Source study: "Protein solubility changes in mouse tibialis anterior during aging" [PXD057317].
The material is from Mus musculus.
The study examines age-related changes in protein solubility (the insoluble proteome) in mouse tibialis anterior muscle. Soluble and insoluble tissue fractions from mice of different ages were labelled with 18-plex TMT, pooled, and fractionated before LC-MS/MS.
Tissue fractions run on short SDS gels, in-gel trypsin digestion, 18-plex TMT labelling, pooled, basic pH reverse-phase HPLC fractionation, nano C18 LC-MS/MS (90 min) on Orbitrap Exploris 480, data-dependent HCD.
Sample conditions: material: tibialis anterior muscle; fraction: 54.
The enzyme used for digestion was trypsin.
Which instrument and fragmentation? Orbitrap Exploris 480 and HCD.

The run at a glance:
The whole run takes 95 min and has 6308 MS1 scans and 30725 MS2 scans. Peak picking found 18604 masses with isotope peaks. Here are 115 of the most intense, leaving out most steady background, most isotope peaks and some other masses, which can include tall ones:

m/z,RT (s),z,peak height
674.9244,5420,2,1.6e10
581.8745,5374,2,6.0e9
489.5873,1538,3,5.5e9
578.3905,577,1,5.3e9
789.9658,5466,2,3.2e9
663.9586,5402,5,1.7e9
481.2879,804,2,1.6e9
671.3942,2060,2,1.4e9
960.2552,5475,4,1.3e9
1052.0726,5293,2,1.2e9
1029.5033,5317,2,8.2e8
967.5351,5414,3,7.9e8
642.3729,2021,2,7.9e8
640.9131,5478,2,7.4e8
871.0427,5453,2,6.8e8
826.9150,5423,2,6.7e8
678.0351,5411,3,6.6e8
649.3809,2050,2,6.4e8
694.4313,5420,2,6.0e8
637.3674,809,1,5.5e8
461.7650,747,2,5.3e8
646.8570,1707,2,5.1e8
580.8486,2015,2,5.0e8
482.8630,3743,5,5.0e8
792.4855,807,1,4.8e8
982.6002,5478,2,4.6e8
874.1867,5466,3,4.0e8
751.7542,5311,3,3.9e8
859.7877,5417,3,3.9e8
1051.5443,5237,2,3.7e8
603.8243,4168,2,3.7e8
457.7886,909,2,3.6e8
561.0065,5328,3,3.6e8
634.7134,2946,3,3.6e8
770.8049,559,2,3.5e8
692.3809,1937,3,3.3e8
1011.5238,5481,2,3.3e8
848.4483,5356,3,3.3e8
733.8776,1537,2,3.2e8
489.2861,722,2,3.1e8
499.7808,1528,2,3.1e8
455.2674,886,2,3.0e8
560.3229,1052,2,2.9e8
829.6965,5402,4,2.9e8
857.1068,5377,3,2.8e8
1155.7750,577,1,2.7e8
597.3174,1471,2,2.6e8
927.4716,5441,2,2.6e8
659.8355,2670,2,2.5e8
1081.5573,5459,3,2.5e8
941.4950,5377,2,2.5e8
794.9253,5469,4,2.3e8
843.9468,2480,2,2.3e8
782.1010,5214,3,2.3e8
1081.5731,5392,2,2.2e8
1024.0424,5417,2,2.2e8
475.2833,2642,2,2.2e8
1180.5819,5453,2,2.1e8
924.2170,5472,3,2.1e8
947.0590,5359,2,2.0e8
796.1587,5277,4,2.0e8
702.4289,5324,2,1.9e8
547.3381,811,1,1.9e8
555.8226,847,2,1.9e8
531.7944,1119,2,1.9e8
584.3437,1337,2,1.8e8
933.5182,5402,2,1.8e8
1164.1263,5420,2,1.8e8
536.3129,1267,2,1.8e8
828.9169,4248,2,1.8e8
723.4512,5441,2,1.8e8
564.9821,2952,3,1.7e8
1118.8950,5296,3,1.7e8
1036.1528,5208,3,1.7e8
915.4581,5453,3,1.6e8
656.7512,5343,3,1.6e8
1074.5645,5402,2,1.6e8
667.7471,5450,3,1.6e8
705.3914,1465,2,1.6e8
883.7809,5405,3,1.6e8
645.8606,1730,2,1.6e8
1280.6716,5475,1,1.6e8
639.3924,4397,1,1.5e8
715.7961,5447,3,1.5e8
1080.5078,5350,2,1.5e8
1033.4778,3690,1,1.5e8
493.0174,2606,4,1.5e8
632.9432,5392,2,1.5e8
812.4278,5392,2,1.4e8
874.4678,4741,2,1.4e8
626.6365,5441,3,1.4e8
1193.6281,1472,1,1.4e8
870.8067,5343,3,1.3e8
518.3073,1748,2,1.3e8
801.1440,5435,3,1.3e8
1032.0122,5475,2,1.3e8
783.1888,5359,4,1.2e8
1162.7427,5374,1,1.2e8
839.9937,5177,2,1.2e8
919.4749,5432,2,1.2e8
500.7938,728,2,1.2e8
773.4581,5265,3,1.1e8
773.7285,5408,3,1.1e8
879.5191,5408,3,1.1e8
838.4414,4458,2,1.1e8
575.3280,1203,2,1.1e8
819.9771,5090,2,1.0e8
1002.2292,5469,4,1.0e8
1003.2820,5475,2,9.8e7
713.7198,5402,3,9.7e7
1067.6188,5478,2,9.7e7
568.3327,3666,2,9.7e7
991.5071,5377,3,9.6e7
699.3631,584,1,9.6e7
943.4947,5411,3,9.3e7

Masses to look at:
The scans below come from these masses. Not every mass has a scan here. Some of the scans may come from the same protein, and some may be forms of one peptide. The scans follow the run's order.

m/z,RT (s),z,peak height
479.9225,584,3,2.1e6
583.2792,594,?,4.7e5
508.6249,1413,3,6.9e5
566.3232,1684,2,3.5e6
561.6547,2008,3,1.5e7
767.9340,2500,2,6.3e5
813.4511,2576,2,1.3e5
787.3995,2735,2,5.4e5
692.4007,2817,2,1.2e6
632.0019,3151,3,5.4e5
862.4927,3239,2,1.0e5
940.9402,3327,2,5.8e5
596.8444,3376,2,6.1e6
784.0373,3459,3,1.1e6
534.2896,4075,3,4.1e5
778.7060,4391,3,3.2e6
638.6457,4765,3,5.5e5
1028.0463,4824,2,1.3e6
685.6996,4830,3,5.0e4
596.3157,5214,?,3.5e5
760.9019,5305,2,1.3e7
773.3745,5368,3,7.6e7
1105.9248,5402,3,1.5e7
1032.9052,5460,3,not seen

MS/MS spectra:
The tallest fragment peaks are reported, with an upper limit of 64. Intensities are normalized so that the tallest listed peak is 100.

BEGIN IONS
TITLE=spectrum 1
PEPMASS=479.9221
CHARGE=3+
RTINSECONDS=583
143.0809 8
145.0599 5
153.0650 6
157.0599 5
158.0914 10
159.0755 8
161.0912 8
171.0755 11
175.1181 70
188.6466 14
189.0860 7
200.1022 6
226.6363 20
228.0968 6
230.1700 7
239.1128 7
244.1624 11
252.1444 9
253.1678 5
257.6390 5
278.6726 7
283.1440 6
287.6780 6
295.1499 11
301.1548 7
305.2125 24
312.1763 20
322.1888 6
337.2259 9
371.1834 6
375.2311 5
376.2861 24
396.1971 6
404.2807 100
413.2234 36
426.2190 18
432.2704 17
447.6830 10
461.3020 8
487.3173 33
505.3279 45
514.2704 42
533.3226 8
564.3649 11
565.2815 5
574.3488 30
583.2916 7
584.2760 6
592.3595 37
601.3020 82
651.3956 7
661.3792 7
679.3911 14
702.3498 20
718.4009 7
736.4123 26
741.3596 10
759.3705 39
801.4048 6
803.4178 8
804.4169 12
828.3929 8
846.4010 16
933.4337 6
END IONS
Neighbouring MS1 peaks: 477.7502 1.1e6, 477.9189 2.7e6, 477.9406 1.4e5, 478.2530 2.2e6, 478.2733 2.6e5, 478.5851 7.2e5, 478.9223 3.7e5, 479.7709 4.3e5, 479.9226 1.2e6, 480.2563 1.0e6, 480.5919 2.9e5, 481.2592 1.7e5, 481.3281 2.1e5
Hits: {"[TMTpro]-VTSSGTSTTHR": "99%"}
Protein: Fibrinogen alpha chain (Fga, E9PV24)
Labelled peaks:
175.1181  y1
312.1763  y2
413.2234  y3
514.2704  y4
257.6390  y4^2
601.3020  y5
301.1548  y5^2
702.3498  y6
759.3705  y7
846.4010  y8
933.4337  y9
404.2807  b1
505.3279  b2
592.3595  b3
679.3911  b4
736.4123  b5
158.0914  y1-17
295.1499  y2-17
396.1971  y3-17
583.2916  y5-18
584.2760  y5-17
741.3596  y7-18
371.1834  y7-18^2
828.3929  y8-18
487.3173  b2-18
574.3488  b3-18
661.3792  b4-18
718.4009  b5-18
376.2861  a1
564.3649  a3
651.3956  a4
145.0599  internal SG
159.0755  internal GT
161.0912  internal TS-28
171.0755  internal TS-18
189.0860  internal TS
239.1128  internal TH
305.2125  whole tag

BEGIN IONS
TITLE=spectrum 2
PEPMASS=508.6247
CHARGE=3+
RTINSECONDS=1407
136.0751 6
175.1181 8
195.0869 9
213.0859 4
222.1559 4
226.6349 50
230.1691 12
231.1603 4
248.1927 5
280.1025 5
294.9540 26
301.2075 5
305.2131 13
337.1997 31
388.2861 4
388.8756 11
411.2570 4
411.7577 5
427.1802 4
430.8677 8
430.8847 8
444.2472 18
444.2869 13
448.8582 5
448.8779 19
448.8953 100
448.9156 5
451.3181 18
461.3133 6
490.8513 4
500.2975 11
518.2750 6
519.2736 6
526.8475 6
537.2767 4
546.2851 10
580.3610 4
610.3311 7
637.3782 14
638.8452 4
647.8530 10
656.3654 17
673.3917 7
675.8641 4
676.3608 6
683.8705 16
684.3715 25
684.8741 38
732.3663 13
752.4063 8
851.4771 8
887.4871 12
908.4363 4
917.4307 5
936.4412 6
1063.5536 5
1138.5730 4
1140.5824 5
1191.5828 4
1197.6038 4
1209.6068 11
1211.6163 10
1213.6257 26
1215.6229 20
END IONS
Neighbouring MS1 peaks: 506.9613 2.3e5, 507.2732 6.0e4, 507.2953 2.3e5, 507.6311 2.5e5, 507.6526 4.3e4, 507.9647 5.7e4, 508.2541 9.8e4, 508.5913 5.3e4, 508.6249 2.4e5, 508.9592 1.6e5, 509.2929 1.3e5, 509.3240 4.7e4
Hits: {"[TMTpro]-RPDVDGEK[TMTpro]": "99%"}
Protein: Small ribosomal subunit protein bS1m (Mrps28, Q9CY16)
Labelled peaks:
451.3181  y1
580.3610  y2
637.3782  y3
752.4063  y4
851.4771  y5
1063.5536  y7
461.3133  b1
231.1603  b1^2
673.3917  b3
337.1997  b3^2
887.4871  b5
444.2472  b5^2
537.2767  b7^2
656.3654  b3-17
427.1802  internal PDVD
305.2131  whole tag

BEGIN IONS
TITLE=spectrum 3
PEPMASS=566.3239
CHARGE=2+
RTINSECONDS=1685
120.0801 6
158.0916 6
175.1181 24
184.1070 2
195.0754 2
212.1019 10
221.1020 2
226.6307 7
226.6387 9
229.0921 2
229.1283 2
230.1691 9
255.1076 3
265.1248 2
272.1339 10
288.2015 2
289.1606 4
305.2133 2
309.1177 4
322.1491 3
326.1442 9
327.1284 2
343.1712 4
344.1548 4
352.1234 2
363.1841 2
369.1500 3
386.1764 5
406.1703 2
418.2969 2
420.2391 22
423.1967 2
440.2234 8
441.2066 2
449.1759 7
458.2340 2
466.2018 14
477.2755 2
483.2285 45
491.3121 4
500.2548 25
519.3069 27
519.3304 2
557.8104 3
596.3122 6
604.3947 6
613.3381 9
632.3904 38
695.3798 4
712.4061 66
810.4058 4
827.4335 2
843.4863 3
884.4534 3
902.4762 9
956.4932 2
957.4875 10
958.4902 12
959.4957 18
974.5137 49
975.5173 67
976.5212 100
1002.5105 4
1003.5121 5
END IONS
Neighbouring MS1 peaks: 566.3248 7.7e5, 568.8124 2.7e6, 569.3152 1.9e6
Hits: {"[TMTpro]-DVLPNNR": "99%"}
Protein: Tripeptidyl-peptidase 2 (Tpp2, Q64514)
Labelled peaks:
175.1181  y1
289.1606  y2
500.2548  y4
613.3381  y5
712.4061  y6
420.2391  b1
519.3069  b2
632.3904  b3
843.4863  b5
158.0916  y1-17
272.1339  y2-17
386.1764  y3-17
483.2285  y4-17
596.3122  y5-17
695.3798  y6-17
491.3121  a2
604.3947  a3
557.8104  precursor-17^2
184.1070  internal PN-28
212.1019  internal PN
229.0921  internal NN
326.1442  internal PNN
305.2133  whole tag

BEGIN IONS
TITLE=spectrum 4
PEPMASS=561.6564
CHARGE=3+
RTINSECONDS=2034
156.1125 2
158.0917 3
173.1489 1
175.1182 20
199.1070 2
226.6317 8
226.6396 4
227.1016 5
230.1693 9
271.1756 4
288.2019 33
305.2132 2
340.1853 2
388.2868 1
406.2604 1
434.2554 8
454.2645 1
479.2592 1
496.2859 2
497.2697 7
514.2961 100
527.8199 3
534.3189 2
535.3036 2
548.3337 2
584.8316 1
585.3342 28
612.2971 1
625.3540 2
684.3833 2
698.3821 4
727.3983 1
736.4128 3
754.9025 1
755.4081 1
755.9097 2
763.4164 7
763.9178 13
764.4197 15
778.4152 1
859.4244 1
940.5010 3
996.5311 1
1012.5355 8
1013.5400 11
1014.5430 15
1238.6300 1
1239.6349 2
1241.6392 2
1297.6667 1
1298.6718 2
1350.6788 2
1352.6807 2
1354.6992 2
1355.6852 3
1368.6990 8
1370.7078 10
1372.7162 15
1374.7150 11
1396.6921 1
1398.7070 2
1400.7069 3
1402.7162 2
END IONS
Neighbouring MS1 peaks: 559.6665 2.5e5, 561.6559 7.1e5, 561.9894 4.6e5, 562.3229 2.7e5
Hits: {"[TMTpro]-ETSK[TMTpro]DPELR": "99%"}
Protein: Sepiapterin reductase (Spr, Q64105)
Labelled peaks:
175.1182  y1
288.2019  y2
514.2961  y4
625.3540  y8^2
434.2554  b1
535.3036  b2
527.8199  b4^2
585.3342  b5^2
698.3821  b7^2
158.0917  y1-17
271.1756  y2-17
496.2859  y4-18
497.2697  y4-17
612.2971  y5-17
406.2604  a1
199.1070  internal PE-28
227.1016  internal PE
340.1853  internal PEL
548.3337  internal K[TMTpro]D
736.4128  internal TSK[TMTpro]D
305.2132  whole tag

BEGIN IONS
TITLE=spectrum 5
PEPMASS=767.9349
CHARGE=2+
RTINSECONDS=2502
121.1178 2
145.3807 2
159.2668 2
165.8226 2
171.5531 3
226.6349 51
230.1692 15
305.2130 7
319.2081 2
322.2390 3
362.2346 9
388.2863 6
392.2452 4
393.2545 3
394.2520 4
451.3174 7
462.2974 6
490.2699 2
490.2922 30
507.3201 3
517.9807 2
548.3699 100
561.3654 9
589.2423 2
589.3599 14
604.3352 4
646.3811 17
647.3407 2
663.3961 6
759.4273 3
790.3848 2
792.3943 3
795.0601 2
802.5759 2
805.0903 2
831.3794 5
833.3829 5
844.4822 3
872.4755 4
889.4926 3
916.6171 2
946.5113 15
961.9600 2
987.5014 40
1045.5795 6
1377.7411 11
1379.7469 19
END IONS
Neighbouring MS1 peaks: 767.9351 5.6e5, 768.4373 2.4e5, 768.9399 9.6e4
Hits: {"[TMTpro]-GQVGPEDPK[TMTpro]": "99%"}
Protein: Opioid growth factor receptor (Ogfr, Q99PG2)
Labelled peaks:
451.3174  y1
548.3699  y2
663.3961  y3
889.4926  y5
946.5113  y6
1045.5795  y7
362.2346  b1
490.2922  b2
589.3599  b3
646.3811  b4
872.4755  b6
987.5014  b7
462.2974  a2
561.3654  a3
844.4822  a6
759.4273  precursor-17^2
305.2130  whole tag

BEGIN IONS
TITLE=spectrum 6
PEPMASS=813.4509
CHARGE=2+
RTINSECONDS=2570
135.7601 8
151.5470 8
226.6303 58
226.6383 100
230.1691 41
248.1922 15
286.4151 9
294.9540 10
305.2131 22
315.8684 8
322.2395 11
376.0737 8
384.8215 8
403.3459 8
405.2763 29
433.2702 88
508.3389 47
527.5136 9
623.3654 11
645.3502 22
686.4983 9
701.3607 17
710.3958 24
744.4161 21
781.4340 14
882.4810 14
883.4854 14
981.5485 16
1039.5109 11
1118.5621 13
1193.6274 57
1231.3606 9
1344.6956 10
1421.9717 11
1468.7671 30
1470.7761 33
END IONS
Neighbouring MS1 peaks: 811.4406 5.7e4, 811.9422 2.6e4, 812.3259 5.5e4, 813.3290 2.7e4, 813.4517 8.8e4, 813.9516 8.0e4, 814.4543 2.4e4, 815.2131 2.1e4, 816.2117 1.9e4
Hits: {"[TMTpro]-QPDVTASDGK[TMTpro]": "99%"}
Protein: Consortin (Cnst, Q8CBC4)
Labelled peaks:
508.3389  y2
623.3654  y3
710.3958  y4
781.4340  y5
882.4810  y6
981.5485  y7
1193.6274  y9
433.2702  b1
645.3502  b3
744.4161  b4
1118.5621  b8
405.2763  a1
305.2131  whole tag
883.4854  y6 iso1

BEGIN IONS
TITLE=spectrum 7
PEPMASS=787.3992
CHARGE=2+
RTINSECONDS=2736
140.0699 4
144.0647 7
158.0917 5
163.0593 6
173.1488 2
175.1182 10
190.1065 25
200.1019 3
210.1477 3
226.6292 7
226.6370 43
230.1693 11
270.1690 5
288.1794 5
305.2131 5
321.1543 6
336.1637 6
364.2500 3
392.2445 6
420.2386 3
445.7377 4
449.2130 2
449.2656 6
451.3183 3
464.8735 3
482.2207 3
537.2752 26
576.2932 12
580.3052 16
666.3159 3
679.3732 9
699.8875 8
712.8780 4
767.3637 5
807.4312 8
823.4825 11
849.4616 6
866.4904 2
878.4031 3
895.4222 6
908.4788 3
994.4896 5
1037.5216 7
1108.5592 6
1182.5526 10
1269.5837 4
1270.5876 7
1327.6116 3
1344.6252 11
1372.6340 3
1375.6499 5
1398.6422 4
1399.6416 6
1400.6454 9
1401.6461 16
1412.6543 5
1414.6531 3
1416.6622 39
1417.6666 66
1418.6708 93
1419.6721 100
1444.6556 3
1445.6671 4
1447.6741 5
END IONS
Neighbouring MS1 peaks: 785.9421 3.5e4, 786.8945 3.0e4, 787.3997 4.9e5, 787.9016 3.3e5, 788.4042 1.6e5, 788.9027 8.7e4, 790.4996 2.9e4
Hits: {"[TMTpro]-SGMVQTEAQYR": "99%"}
Protein: Tyrosine-protein phosphatase non-receptor type 11 (Ptpn11, P35235)
Labelled peaks:
175.1182  y1
537.2752  y4
666.3159  y5
767.3637  y6
895.4222  y7
994.4896  y8
1182.5526  y10
392.2445  b1
449.2656  b2
580.3052  b3
679.3732  b4
807.4312  b5
908.4788  b6
1037.5216  b7
1108.5592  b8
158.0917  y1-17
321.1543  y2-17
449.2130  y3-17
878.4031  y7-17
364.2500  a1
305.2131  whole tag

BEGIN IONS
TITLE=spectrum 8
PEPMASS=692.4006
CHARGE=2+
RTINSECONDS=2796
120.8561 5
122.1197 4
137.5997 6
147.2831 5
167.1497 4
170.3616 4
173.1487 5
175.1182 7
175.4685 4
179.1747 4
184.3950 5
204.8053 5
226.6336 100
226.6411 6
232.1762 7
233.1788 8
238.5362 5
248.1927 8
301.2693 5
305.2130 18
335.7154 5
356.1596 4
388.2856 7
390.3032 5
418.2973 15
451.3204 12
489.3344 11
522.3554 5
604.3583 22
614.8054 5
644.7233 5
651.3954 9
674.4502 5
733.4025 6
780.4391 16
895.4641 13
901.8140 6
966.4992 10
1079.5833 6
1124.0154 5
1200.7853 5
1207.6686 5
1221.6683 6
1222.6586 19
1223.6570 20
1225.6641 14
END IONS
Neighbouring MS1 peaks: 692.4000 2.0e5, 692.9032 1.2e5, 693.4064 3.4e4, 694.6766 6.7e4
Hits: {"[TMTpro]-IADEEAK[TMTpro]": "99%"}
Protein: WD repeat-containing protein 35 (Wdr35, Q8BND3)
Labelled peaks:
451.3204  y1
522.3554  y2
651.3954  y3
780.4391  y4
895.4641  y5
966.4992  y6
418.2973  b1
489.3344  b2
604.3583  b3
733.4025  b4
390.3032  a1
305.2130  whole tag

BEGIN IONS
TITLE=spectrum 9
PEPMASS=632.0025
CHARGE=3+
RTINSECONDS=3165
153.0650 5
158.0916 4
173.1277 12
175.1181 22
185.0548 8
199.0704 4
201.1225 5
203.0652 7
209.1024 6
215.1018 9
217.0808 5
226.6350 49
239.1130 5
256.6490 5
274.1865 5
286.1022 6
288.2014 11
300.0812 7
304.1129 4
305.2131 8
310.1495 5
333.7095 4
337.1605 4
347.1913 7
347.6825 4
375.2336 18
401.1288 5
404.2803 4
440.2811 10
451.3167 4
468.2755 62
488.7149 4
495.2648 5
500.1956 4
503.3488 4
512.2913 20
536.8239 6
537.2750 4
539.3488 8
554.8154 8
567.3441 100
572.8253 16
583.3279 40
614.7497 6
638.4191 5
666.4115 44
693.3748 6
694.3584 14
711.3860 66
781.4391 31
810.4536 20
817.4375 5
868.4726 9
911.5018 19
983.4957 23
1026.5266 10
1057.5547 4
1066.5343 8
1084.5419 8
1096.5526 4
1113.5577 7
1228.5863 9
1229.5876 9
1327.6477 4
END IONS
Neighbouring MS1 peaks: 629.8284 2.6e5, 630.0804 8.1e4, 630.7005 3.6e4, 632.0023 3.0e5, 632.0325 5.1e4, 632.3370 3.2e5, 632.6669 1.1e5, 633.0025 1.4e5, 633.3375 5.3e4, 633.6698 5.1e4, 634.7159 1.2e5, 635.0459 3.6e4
Hits: {"[TMTpro]-YVVDSDTVQAHTVR": "99%"}
Protein: Synaptopodin-2 (Synpo2, Q91YE8)
Labelled peaks:
175.1181  y1
274.1865  y2
375.2336  y3
512.2913  y4
256.6490  y4^2
583.3279  y5
711.3860  y6
810.4536  y7
911.5018  y8
1026.5266  y9
1113.5577  y10
1228.5863  y11
1327.6477  y12
468.2755  b1
567.3441  b2
666.4115  b3
781.4391  b4
868.4726  b5
983.4957  b6
1084.5419  b7
158.0916  y1-17
495.2648  y4-17
693.3748  y6-18
694.3584  y6-17
347.1913  y6-18^2
347.6825  y6-17^2
1066.5343  b7-18
440.2811  a1
539.3488  a2
638.4191  a3
173.1277  internal TV-28
185.0548  internal DS-18
199.0704  internal DT-18
201.1225  internal TV
203.0652  internal DS
209.1024  internal AH
215.1018  internal VD
217.0808  internal DT
239.1130  internal HT
286.1022  internal SDT-18
304.1129  internal SDT
310.1495  internal AHT
337.1605  internal QAH
305.2131  whole tag
1229.5876  y11 iso1

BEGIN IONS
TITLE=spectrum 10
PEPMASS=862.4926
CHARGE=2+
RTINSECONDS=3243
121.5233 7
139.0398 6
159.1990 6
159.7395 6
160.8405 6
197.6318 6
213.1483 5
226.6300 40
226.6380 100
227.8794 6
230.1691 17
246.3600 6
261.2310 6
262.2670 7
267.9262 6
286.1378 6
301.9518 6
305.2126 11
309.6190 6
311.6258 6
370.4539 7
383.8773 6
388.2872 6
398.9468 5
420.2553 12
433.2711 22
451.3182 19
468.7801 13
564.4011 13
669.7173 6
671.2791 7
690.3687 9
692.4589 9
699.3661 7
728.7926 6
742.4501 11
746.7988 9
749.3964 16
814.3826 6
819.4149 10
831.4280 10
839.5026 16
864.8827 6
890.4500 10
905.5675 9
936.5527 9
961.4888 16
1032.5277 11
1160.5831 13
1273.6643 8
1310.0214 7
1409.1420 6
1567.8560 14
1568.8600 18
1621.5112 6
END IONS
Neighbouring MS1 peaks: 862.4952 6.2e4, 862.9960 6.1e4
Hits: {"[TMTpro]-QQEEAAAQLK[TMTpro]": "99%"}
Protein: Regulator of nonsense transcripts 2 (Upf2, A2AT37)
Labelled peaks:
451.3182  y1
564.4011  y2
692.4589  y3
905.5675  y6
433.2711  b1
690.3687  b3
819.4149  b4
890.4500  b5
961.4888  b6
1032.5277  b7
1160.5831  b8
1273.6643  b9
305.2126  whole tag

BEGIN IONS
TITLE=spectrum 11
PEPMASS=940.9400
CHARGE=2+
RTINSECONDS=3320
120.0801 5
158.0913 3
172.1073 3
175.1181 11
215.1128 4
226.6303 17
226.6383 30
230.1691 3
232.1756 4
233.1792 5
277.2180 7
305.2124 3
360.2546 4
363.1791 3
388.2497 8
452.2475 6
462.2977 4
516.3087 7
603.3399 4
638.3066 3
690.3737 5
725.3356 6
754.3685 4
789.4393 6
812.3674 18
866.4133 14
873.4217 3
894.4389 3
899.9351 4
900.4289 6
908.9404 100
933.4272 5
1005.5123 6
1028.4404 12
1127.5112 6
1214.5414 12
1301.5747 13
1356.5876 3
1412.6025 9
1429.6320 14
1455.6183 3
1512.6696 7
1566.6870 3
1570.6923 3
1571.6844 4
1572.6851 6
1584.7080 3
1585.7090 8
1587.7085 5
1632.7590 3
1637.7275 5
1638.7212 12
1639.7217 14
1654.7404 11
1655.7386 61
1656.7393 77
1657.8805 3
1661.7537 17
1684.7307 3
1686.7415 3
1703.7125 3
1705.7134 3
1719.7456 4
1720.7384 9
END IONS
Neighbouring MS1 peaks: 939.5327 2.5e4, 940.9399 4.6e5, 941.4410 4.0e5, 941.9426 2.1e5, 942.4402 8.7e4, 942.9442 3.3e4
Hits: {"[TMTpro]-M[Oxidation]QSSVSESSFQMGR": "99%"}
Protein: Synaptopodin-2 (Synpo2, Q91YE8)
Labelled peaks:
175.1181  y1
363.1791  y3
638.3066  y5
725.3356  y6
812.3674  y7
1028.4404  y9
1127.5112  y10
1214.5414  y11
1301.5747  y12
1429.6320  y13
452.2475  b1
754.3685  b4
158.0913  y1-17
215.1128  y2-17
1412.6025  y13-17
516.3087  b2-64
603.3399  b3-64
690.3737  b4-64
789.4393  b5-64
1005.5123  b7-64
908.9404  precursor-64^2
120.0801  imm. F
305.2124  whole tag

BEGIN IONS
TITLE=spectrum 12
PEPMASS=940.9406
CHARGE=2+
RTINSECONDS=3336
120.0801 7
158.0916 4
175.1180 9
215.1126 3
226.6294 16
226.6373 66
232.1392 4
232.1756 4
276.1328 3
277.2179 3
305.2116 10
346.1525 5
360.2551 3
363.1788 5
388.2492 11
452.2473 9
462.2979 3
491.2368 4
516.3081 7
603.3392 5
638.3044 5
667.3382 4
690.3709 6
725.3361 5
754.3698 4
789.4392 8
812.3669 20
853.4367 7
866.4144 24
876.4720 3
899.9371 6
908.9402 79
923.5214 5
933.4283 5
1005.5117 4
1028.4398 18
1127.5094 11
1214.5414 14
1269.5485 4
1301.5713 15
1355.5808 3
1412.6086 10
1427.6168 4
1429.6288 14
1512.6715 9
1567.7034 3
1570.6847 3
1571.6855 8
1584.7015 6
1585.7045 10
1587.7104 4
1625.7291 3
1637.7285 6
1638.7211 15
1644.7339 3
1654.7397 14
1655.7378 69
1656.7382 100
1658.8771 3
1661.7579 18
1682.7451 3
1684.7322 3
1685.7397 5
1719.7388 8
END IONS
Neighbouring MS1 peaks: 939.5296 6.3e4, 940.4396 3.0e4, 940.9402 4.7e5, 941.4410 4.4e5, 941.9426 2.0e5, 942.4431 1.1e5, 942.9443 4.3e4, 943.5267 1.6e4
Same precursor as scan 11 and at about the same time. Recurring here: scan 11's y5, y6, y7, y9, y10, y11, y12 and y13.
Hits: {"[TMTpro]-M[Oxidation]QSSVSESSFQMGR": "99%"}
Protein: Synaptopodin-2 (Synpo2, Q91YE8)
Labelled peaks:
175.1180  y1
232.1392  y2
363.1788  y3
491.2368  y4
638.3044  y5
725.3361  y6
812.3669  y7
1028.4398  y9
1127.5094  y10
1214.5414  y11
1301.5713  y12
1429.6288  y13
452.2473  b1
667.3382  b3
754.3698  b4
853.4367  b5
158.0916  y1-17
215.1126  y2-17
346.1525  y3-17
1412.6086  y13-17
516.3081  b2-64
603.3392  b3-64
690.3709  b4-64
789.4392  b5-64
876.4720  b6-64
1005.5117  b7-64
908.9402  precursor-64^2
120.0801  imm. F
305.2116  whole tag

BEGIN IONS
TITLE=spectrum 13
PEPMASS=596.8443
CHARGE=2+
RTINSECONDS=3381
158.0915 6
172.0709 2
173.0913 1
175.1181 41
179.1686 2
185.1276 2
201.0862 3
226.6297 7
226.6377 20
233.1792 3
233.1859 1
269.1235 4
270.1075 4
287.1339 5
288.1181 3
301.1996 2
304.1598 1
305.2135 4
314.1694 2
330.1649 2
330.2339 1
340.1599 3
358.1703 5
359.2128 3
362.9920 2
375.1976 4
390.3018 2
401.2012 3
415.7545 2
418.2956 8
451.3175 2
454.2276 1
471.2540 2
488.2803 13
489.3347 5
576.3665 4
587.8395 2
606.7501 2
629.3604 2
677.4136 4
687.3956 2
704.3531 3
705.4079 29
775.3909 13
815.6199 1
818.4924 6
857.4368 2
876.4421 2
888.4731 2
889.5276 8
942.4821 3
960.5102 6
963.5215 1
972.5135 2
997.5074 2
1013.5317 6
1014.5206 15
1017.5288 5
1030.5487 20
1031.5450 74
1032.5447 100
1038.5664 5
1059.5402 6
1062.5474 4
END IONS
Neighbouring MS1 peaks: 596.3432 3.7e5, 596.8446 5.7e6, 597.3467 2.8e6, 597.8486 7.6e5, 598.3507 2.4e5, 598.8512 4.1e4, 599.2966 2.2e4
Hits: {"[TMTpro]-LASEIAER": "99%"}
Protein: Laminin subunit beta-2 (Lamb2, Q61292)
Labelled peaks:
175.1181  y1
304.1598  y2
375.1976  y3
488.2803  y4
704.3531  y6
775.3909  y7
418.2956  b1
489.3347  b2
576.3665  b3
705.4079  b4
818.4924  b5
889.5276  b6
158.0915  y1-17
287.1339  y2-17
358.1703  y3-17
471.2540  y4-17
687.3956  b4-18
390.3018  a1
677.4136  a4
587.8395  precursor-18^2
270.1075  internal ASE-18
288.1181  internal ASE
314.1694  internal EIA
330.1649  internal SEI
401.2012  internal ASEI
305.2135  whole tag

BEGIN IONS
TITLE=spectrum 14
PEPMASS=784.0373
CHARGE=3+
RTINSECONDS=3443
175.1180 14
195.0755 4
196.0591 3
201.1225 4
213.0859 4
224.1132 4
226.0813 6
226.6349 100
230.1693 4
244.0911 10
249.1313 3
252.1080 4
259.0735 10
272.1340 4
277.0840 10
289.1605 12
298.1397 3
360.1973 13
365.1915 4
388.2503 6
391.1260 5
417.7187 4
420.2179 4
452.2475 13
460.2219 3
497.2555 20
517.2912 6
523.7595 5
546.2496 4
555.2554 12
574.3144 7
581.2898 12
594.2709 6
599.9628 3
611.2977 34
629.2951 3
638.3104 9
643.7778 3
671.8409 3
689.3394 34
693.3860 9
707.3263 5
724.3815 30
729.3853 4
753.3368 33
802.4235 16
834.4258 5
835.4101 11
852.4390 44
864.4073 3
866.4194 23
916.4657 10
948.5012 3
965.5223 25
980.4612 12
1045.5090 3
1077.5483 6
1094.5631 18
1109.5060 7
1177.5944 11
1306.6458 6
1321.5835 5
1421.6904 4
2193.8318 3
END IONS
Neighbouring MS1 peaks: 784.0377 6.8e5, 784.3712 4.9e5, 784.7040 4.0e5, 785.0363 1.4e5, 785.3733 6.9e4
Hits: {"[TMTpro]-M[Oxidation]EGDLNEM[Oxidation]EIQLNHANR": "99%"}
Protein: Myosin-4 (Myh4, Q5SX39) (or a close relative)
Labelled peaks:
175.1180  y1
289.1605  y2
360.1973  y3
497.2555  y4
249.1313  y4^2
611.2977  y5
724.3815  y6
852.4390  y7
965.5223  y8
1094.5631  y9
452.2475  b1
581.2898  b2
638.3104  b3
753.3368  b4
866.4194  b5
980.4612  b6
1109.5060  b7
272.1340  y2-17
594.2709  y5-17
835.4101  y7-17
948.5012  y8-17
1177.5944  y10-64
1306.6458  y11-64
517.2912  b2-64
574.3144  b3-64
689.3394  b4-64
802.4235  b5-64
916.4657  b6-64
1045.5090  b7-64
1321.5835  b9-64
224.1132  internal NH-28
226.0813  internal NE-18
244.0911  internal NE
252.1080  internal NH
259.0735  internal EM[Oxidation]-18
277.0840  internal EM[Oxidation]
365.1915  internal LNH
391.1260  internal NEM[Oxidation]

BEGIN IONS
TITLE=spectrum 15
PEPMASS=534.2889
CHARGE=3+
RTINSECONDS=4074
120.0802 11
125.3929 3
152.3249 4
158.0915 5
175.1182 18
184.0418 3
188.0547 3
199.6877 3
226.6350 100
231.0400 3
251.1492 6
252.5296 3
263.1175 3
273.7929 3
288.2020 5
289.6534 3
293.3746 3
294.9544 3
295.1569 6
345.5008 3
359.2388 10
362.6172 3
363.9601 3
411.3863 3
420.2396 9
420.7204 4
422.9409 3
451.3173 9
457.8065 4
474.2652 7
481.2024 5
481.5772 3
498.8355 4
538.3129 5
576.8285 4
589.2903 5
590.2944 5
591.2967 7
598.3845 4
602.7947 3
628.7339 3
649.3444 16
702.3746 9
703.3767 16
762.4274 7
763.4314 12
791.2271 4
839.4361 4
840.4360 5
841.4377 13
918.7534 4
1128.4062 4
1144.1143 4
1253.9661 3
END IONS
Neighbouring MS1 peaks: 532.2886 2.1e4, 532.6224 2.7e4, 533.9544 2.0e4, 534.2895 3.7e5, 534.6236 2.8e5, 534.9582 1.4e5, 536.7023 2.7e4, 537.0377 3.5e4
Hits: {"[TMTpro]-DTQLHLDDALR": "99%"}
Protein: Myosin-4 (Myh4, Q5SX39) (or a close relative)
Labelled peaks:
175.1182  y1
288.2020  y2
359.2388  y3
474.2652  y4
589.2903  y5
702.3746  y6
839.4361  y7
420.2396  b1
649.3444  b3
762.4274  b4
158.0915  y1-17
481.2024  internal HLDD

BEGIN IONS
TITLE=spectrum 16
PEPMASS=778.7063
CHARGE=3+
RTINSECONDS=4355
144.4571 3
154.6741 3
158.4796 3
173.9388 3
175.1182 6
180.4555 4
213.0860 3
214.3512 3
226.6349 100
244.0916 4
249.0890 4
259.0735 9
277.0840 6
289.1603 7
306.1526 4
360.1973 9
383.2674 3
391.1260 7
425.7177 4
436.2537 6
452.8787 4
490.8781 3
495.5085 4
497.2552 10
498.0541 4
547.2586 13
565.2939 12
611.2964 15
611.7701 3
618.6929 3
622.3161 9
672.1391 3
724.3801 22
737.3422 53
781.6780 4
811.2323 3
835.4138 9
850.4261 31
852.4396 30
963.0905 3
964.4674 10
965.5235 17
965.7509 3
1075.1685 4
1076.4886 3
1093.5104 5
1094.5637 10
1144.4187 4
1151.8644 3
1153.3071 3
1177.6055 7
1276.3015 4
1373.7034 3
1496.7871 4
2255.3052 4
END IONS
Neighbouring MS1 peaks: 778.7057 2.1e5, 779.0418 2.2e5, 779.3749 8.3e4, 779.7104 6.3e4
Against scan 14, this peptide measures about 15.99 Da lighter. The peaks in common include scan 14's y2, y3, y4, y5, y6, y7, y8 and y9. Shifted by that mass: scan 14's b1 to 436.2537, b2 to 565.2939, b3 to 622.3161, b4 to 737.3422, b5 to 850.4261.
Hits: {"[TMTpro]-MEGDLNEM[Oxidation]EIQLNHANR": "99%"}
Protein: Myosin-4 (Myh4, Q5SX39) (or a close relative)
Labelled peaks:
175.1182  y1
289.1603  y2
360.1973  y3
497.2552  y4
611.2964  y5
306.1526  y5^2
724.3801  y6
852.4396  y7
965.5235  y8
1094.5637  y9
436.2537  b1
565.2939  b2
622.3161  b3
737.3422  b4
850.4261  b5
964.4674  b6
1093.5104  b7
835.4138  y7-17
1177.6055  y10-64
1076.4886  b7-17
244.0916  internal NE
249.0890  internal EM[Oxidation]-28
259.0735  internal EM[Oxidation]-18
277.0840  internal EM[Oxidation]
391.1260  internal NEM[Oxidation]

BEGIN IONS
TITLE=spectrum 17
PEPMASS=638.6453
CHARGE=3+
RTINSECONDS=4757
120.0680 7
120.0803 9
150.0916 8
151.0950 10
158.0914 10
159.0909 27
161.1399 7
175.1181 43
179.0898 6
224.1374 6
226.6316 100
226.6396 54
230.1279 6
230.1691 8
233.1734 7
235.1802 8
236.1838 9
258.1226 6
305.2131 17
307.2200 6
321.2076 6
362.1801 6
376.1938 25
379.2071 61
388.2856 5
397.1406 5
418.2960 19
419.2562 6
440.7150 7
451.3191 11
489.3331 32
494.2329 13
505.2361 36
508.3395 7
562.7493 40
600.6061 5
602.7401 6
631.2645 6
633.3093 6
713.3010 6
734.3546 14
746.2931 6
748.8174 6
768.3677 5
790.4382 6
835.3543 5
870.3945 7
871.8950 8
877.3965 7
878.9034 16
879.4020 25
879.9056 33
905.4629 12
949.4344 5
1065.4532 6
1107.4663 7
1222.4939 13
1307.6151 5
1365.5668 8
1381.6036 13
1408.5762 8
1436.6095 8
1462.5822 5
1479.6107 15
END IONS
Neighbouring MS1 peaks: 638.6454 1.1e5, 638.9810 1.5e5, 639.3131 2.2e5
Hits: {"[TMTpro]-IAWDDEETRDGFR": "99%"}
Protein: Propionyl-CoA carboxylase alpha chain, mitochondrial (Pcca, Q91ZA3)
Labelled peaks:
175.1181  y1
379.2071  y3
494.2329  y4
376.1938  y6^2
440.7150  y7^2
505.2361  y8^2
562.7493  y9^2
713.3010  y11^2
748.8174  y12^2
418.2960  b1
489.3331  b2
790.4382  b4
905.4629  b5
768.3677  b10^2
158.0914  y1-17
362.1801  y3-17
633.3093  y5-17
734.3546  y6-17
1107.4663  y9-17
1222.4939  y10-17
1408.5762  y11-17
1479.6107  y12-17
230.1279  internal AW-28
258.1226  internal AW
120.0803  imm. F
159.0909  imm. W
305.2131  whole tag

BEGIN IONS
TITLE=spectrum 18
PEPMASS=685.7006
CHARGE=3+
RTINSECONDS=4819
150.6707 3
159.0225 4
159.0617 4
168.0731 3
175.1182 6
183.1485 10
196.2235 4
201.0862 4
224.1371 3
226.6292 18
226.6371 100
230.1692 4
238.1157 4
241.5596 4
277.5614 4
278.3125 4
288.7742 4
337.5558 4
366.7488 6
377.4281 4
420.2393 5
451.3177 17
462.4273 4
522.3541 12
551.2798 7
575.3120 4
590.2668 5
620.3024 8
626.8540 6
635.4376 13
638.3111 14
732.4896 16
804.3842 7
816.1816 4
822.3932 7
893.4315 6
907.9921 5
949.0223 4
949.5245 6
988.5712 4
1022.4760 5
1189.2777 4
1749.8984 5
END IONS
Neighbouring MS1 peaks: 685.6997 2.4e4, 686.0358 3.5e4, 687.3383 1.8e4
Hits: {"[TMTpro]-DMSPSAETEAPLAK[TMTpro]": "99%"}
Protein: Microtubule-associated protein 4 (Map4, P27546)
Labelled peaks:
451.3177  y1
522.3541  y2
635.4376  y3
732.4896  y4
366.7488  y4^2
420.2393  b1
551.2798  b2
638.3111  b3
822.3932  b5
893.4315  b6
1022.4760  b7
620.3024  b3-18
804.3842  b5-18

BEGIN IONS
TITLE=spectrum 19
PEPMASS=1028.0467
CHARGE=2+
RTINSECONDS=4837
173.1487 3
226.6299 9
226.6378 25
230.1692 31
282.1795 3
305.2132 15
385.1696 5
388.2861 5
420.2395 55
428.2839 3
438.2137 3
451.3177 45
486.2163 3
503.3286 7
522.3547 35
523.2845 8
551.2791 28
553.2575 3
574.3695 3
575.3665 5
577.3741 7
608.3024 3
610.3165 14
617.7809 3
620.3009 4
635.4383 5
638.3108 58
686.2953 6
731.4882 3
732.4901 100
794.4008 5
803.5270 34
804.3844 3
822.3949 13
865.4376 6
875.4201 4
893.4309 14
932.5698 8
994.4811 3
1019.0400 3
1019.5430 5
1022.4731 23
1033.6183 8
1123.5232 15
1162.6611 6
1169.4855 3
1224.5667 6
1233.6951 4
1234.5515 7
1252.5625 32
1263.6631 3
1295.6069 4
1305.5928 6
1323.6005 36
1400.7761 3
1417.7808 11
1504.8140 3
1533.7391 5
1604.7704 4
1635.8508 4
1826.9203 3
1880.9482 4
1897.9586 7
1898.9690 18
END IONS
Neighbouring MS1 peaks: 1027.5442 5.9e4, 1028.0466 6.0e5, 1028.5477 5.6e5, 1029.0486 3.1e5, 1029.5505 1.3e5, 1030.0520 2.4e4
Same neutral mass as scan 18, at another charge and at about the same time. The peaks in common include scan 18's b3, b5, b6, b7, y1, y2, y3 and y4.
Hits: {"[TMTpro]-DMSPSAETEAPLAK[TMTpro]": "99%"}
Protein: Microtubule-associated protein 4 (Map4, P27546)
Labelled peaks:
451.3177  y1
522.3547  y2
635.4383  y3
732.4901  y4
803.5270  y5
932.5698  y6
1033.6183  y7
1162.6611  y8
1233.6951  y9
1417.7808  y11
1504.8140  y12
1635.8508  y13
420.2395  b1
551.2791  b2
638.3108  b3
822.3949  b5
893.4309  b6
1022.4731  b7
1123.5232  b8
1252.5625  b9
1323.6005  b10
1533.7391  b12
1604.7704  b13
620.3009  b3-18
804.3844  b5-18
875.4201  b6-18
1234.5515  b9-18
1305.5928  b10-18
523.2845  a2
610.3165  a3
794.4008  a5
865.4376  a6
994.4811  a7
1224.5667  a9
1295.6069  a10
1019.0400  precursor-18^2
282.1795  internal APL
385.1696  internal PSAE
486.2163  internal PSAET
305.2132  whole tag
1019.5430  precursor-18^2 iso1

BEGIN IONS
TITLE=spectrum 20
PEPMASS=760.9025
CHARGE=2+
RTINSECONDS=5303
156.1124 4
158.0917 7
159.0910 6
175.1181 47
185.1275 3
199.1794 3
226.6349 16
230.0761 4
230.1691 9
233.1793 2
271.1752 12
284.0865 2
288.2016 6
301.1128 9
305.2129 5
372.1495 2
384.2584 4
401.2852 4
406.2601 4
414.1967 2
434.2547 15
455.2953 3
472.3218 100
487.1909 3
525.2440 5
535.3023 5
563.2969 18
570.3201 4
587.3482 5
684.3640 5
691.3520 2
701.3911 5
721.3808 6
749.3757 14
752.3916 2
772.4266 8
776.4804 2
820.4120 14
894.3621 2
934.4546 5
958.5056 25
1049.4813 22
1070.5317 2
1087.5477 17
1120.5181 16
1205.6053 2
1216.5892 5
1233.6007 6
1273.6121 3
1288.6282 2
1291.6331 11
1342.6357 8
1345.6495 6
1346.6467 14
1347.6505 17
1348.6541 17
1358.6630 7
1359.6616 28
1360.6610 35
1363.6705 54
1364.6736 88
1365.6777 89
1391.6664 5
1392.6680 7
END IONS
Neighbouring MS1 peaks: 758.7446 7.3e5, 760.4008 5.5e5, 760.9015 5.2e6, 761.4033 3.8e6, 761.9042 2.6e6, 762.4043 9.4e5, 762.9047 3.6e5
Hits: {"[TMTpro]-EEWANDALLR": "99%"}
Protein: Ecto-ADP-ribosyltransferase 3 (Art3, Q8R2G4)
Labelled peaks:
175.1181  y1
288.2016  y2
401.2852  y3
472.3218  y4
587.3482  y5
701.3911  y6
772.4266  y7
958.5056  y8
1087.5477  y9
434.2547  b1
563.2969  b2
749.3757  b3
820.4120  b4
934.4546  b5
1049.4813  b6
1120.5181  b7
1233.6007  b8
158.0917  y1-17
271.1752  y2-17
384.2584  y3-17
455.2953  y4-17
570.3201  y5-17
684.3640  y6-17
406.2601  a1
535.3023  a2
721.3808  a3
1205.6053  a8
752.3916  precursor-17^2
185.1275  internal AL
230.0761  internal ND
301.1128  internal AND
372.1495  internal ANDA
414.1967  internal NDAL
487.1909  internal WAND
159.0910  imm. W
305.2129  whole tag

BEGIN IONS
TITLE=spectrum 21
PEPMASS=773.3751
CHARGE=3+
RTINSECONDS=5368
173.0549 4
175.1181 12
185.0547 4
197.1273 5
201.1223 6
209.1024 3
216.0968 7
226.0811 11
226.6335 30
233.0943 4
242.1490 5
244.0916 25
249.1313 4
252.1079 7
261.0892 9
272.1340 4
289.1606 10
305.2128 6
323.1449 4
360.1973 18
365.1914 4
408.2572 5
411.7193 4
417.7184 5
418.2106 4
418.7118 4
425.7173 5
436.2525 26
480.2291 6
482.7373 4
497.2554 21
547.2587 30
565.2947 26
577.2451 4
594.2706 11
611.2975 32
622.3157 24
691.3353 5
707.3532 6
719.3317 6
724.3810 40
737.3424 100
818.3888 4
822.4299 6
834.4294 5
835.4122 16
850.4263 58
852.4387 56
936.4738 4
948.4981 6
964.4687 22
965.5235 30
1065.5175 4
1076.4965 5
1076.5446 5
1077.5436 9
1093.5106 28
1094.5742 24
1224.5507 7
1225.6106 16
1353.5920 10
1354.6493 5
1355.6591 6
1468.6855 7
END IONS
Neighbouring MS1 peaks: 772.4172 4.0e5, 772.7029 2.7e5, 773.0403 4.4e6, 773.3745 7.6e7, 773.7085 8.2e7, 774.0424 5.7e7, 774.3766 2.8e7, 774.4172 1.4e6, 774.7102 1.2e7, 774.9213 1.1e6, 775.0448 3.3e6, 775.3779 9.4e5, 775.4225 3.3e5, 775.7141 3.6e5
Compared with scan 16, the neutral mass is about 15.99 Da lighter. Recurring here: scan 16's y2, y3, y4, y5, y6, y7, y8 and y9.
Hits: {"[TMTpro]-MEGDLNEMEIQLNHANR": "99%"}
Protein: Myosin-4 (Myh4, Q5SX39) (or a close relative)
Labelled peaks:
175.1181  y1
289.1606  y2
360.1973  y3
497.2554  y4
249.1313  y4^2
611.2975  y5
724.3810  y6
852.4387  y7
965.5235  y8
1094.5742  y9
1225.6106  y10
1354.6493  y11
1468.6855  y12
436.2525  b1
565.2947  b2
622.3157  b3
737.3424  b4
850.4263  b5
964.4687  b6
1093.5106  b7
1224.5507  b8
1353.5920  b9
272.1340  y2-17
480.2291  y4-17
594.2706  y5-17
707.3532  y6-17
835.4122  y7-17
418.2106  y7-17^2
948.4981  y8-17
1076.5446  y9-18
1077.5436  y9-17
719.3317  b4-18
408.2572  a1
822.4299  a5
936.4738  a6
1065.5175  a7
173.0549  internal GD
209.1024  internal HA
216.0968  internal NE-28
226.0811  internal NE-18
233.0943  internal EM-28
242.1490  internal IQ
244.0916  internal NE
252.1079  internal NH
261.0892  internal EM
323.1449  internal NHA
365.1914  internal LNH
305.2128  whole tag
1355.6591  y11 iso1

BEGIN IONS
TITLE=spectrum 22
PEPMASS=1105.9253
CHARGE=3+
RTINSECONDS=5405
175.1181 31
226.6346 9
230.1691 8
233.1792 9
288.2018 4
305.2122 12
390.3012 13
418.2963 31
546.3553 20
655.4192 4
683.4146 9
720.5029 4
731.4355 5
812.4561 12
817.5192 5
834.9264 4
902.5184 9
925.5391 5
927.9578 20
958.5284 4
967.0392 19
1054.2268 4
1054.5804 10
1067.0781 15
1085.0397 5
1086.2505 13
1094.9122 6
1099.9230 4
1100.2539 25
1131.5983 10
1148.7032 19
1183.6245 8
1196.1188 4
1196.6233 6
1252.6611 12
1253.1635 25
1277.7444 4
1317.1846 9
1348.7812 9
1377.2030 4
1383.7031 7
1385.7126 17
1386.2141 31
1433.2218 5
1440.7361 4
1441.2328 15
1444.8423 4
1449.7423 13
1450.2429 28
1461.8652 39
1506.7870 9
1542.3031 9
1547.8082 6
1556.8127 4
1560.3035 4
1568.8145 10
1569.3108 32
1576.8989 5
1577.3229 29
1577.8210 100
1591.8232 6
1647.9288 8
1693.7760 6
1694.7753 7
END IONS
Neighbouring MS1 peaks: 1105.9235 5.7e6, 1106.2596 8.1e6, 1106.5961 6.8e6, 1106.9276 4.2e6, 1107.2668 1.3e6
Hits: {"[TMTpro]-IQHELEEAEERADIAESQVNK[TMTpro]LR": "50%", "[TMTpro]-LQHELEEAEERADIAESQVNK[TMTpro]LR": "50%"}
The sequence fits with Ile and with Leu.
Protein: Myosin-4 (Myh4, Q5SX39) (or a close relative)
Labelled peaks (best match):
175.1181  y1
288.2018  y2
720.5029  y3
1148.7032  y7
1277.7444  y8
1348.7812  y9
1461.8652  y10
731.4355  y10^2
1576.8989  y11
1647.9288  y12
902.5184  y13^2
967.0392  y14^2
1067.0781  y16^2
1131.5983  y17^2
1196.1188  y18^2
1252.6611  y19^2
1317.1846  y20^2
1385.7126  y21^2
1449.7423  y22^2
418.2963  b1
546.3553  b2
683.4146  b3
812.4561  b4
925.5391  b5
1054.5804  b6
1183.6245  b7
1383.7031  b9
834.9264  b11^2
927.9578  b13^2
817.5192  y4-17
1444.8423  y10-17
958.5284  y14-17^2
1377.2030  y21-17^2
1440.7361  y22-18^2
1441.2328  y22-17^2
390.3012  a1
655.4192  a3
1099.9230  precursor-18^3
1100.2539  precursor-17^3
305.2122  whole tag
1196.6233  y18^2 iso1
1253.1635  y19^2 iso1
1386.2141  y21^2 iso1
1450.2429  y22^2 iso1

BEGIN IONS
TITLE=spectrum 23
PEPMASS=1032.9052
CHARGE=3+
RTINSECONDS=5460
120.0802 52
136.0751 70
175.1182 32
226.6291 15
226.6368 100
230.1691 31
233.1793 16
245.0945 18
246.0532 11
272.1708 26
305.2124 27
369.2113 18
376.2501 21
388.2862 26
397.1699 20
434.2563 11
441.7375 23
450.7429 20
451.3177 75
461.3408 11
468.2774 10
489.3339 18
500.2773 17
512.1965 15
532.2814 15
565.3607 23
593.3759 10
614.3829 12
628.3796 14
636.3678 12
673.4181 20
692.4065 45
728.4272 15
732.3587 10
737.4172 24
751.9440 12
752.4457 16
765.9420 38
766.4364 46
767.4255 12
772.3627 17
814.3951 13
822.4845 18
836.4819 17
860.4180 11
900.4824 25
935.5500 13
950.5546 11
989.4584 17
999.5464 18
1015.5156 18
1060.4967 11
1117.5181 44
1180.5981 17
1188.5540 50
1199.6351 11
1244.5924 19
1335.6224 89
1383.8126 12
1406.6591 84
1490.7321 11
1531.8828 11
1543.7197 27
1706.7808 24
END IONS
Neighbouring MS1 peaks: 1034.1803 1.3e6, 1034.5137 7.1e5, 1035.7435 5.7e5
Hits: {"[TMTpro]-K[TMTpro]IEFEQFLPMM[Oxidation]QAISNNK[TMTpro]": "60%", "[TMTpro]-K[TMTpro]IEFEQFLPM[Oxidation]MQAISNNK[TMTpro]": "40%"}
Same sequence; the site is what is uncertain.
Protein: Myosin light chain 1/3, skeletal muscle isoform (Myl1, P05977)
Labelled peaks (best match):
451.3177  y1
565.3607  y2
766.4364  y4
950.5546  y6
1180.5981  y17^2
628.3796  b5^2
1383.8126  b6
692.4065  b6^2
765.9420  b7^2
822.4845  b8^2
120.0802  imm. F
305.2124  whole tag

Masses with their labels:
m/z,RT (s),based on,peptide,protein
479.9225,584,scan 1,[TMTpro]-VTSSGTSTTHR,Fga
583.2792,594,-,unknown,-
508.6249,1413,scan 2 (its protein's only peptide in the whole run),[TMTpro]-RPDVDGEK[TMTpro],Mrps28 (rests on one peptide)
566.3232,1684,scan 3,[TMTpro]-DVLPNNR,Tpp2
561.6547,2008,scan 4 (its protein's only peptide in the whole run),[TMTpro]-ETSK[TMTpro]DPELR,Spr (rests on one peptide)
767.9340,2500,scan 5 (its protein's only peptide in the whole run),[TMTpro]-GQVGPEDPK[TMTpro],Ogfr (rests on one peptide)
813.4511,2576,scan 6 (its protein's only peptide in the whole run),[TMTpro]-QPDVTASDGK[TMTpro],Cnst (rests on one peptide)
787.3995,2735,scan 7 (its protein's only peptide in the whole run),[TMTpro]-SGMVQTEAQYR,Ptpn11 (rests on one peptide)
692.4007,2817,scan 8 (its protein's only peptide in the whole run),[TMTpro]-IADEEAK[TMTpro],Wdr35 (rests on one peptide)
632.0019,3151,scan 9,[TMTpro]-YVVDSDTVQAHTVR,Synpo2
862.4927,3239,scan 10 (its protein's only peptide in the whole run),[TMTpro]-QQEEAAAQLK[TMTpro],Upf2 (rests on one peptide)
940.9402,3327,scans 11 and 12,[TMTpro]-M[Oxidation]QSSVSESSFQMGR,Synpo2
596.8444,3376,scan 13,[TMTpro]-LASEIAER,Lamb2
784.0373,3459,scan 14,[TMTpro]-M[Oxidation]EGDLNEM[Oxidation]EIQLNHANR,Myh4 (or a close relative)
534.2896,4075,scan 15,[TMTpro]-DTQLHLDDALR,Myh4 (or a close relative)
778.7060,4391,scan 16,[TMTpro]-MEGDLNEM[Oxidation]EIQLNHANR,Myh4 (or a close relative)
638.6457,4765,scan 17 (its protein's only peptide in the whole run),[TMTpro]-IAWDDEETRDGFR,Pcca (rests on one peptide)
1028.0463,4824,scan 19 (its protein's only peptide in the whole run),[TMTpro]-DMSPSAETEAPLAK[TMTpro],Map4 (rests on one peptide)
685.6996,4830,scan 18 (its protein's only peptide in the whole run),[TMTpro]-DMSPSAETEAPLAK[TMTpro],Map4 (rests on one peptide)
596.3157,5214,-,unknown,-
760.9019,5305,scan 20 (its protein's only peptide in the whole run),[TMTpro]-EEWANDALLR,Art3 (rests on one peptide)
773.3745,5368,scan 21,[TMTpro]-MEGDLNEMEIQLNHANR,Myh4 (or a close relative)
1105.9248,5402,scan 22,[TMTpro]-IQHELEEAEERADIAESQVNK[TMTpro]LR (I or L uncertain),Myh4 (or a close relative)
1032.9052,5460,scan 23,[TMTpro]-K[TMTpro]IEFEQFLPMM[Oxidation]QAISNNK[TMTpro] (site uncertain),Myl1

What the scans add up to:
- Scans 9, 11 and 12: 2 peptides of Synaptopodin-2 (Synpo2, Q91YE8). These scans cover residues 538-551 and 879-892 of its 1087 residues.
- Scans 14, 15, 16, 21 and 22: 3 peptides of Myosin-4 (Myh4, Q5SX39). These scans cover residues 1622-1638, 1656-1666 and 1903-1925 of its 1939 residues. Each could also come from a close relative.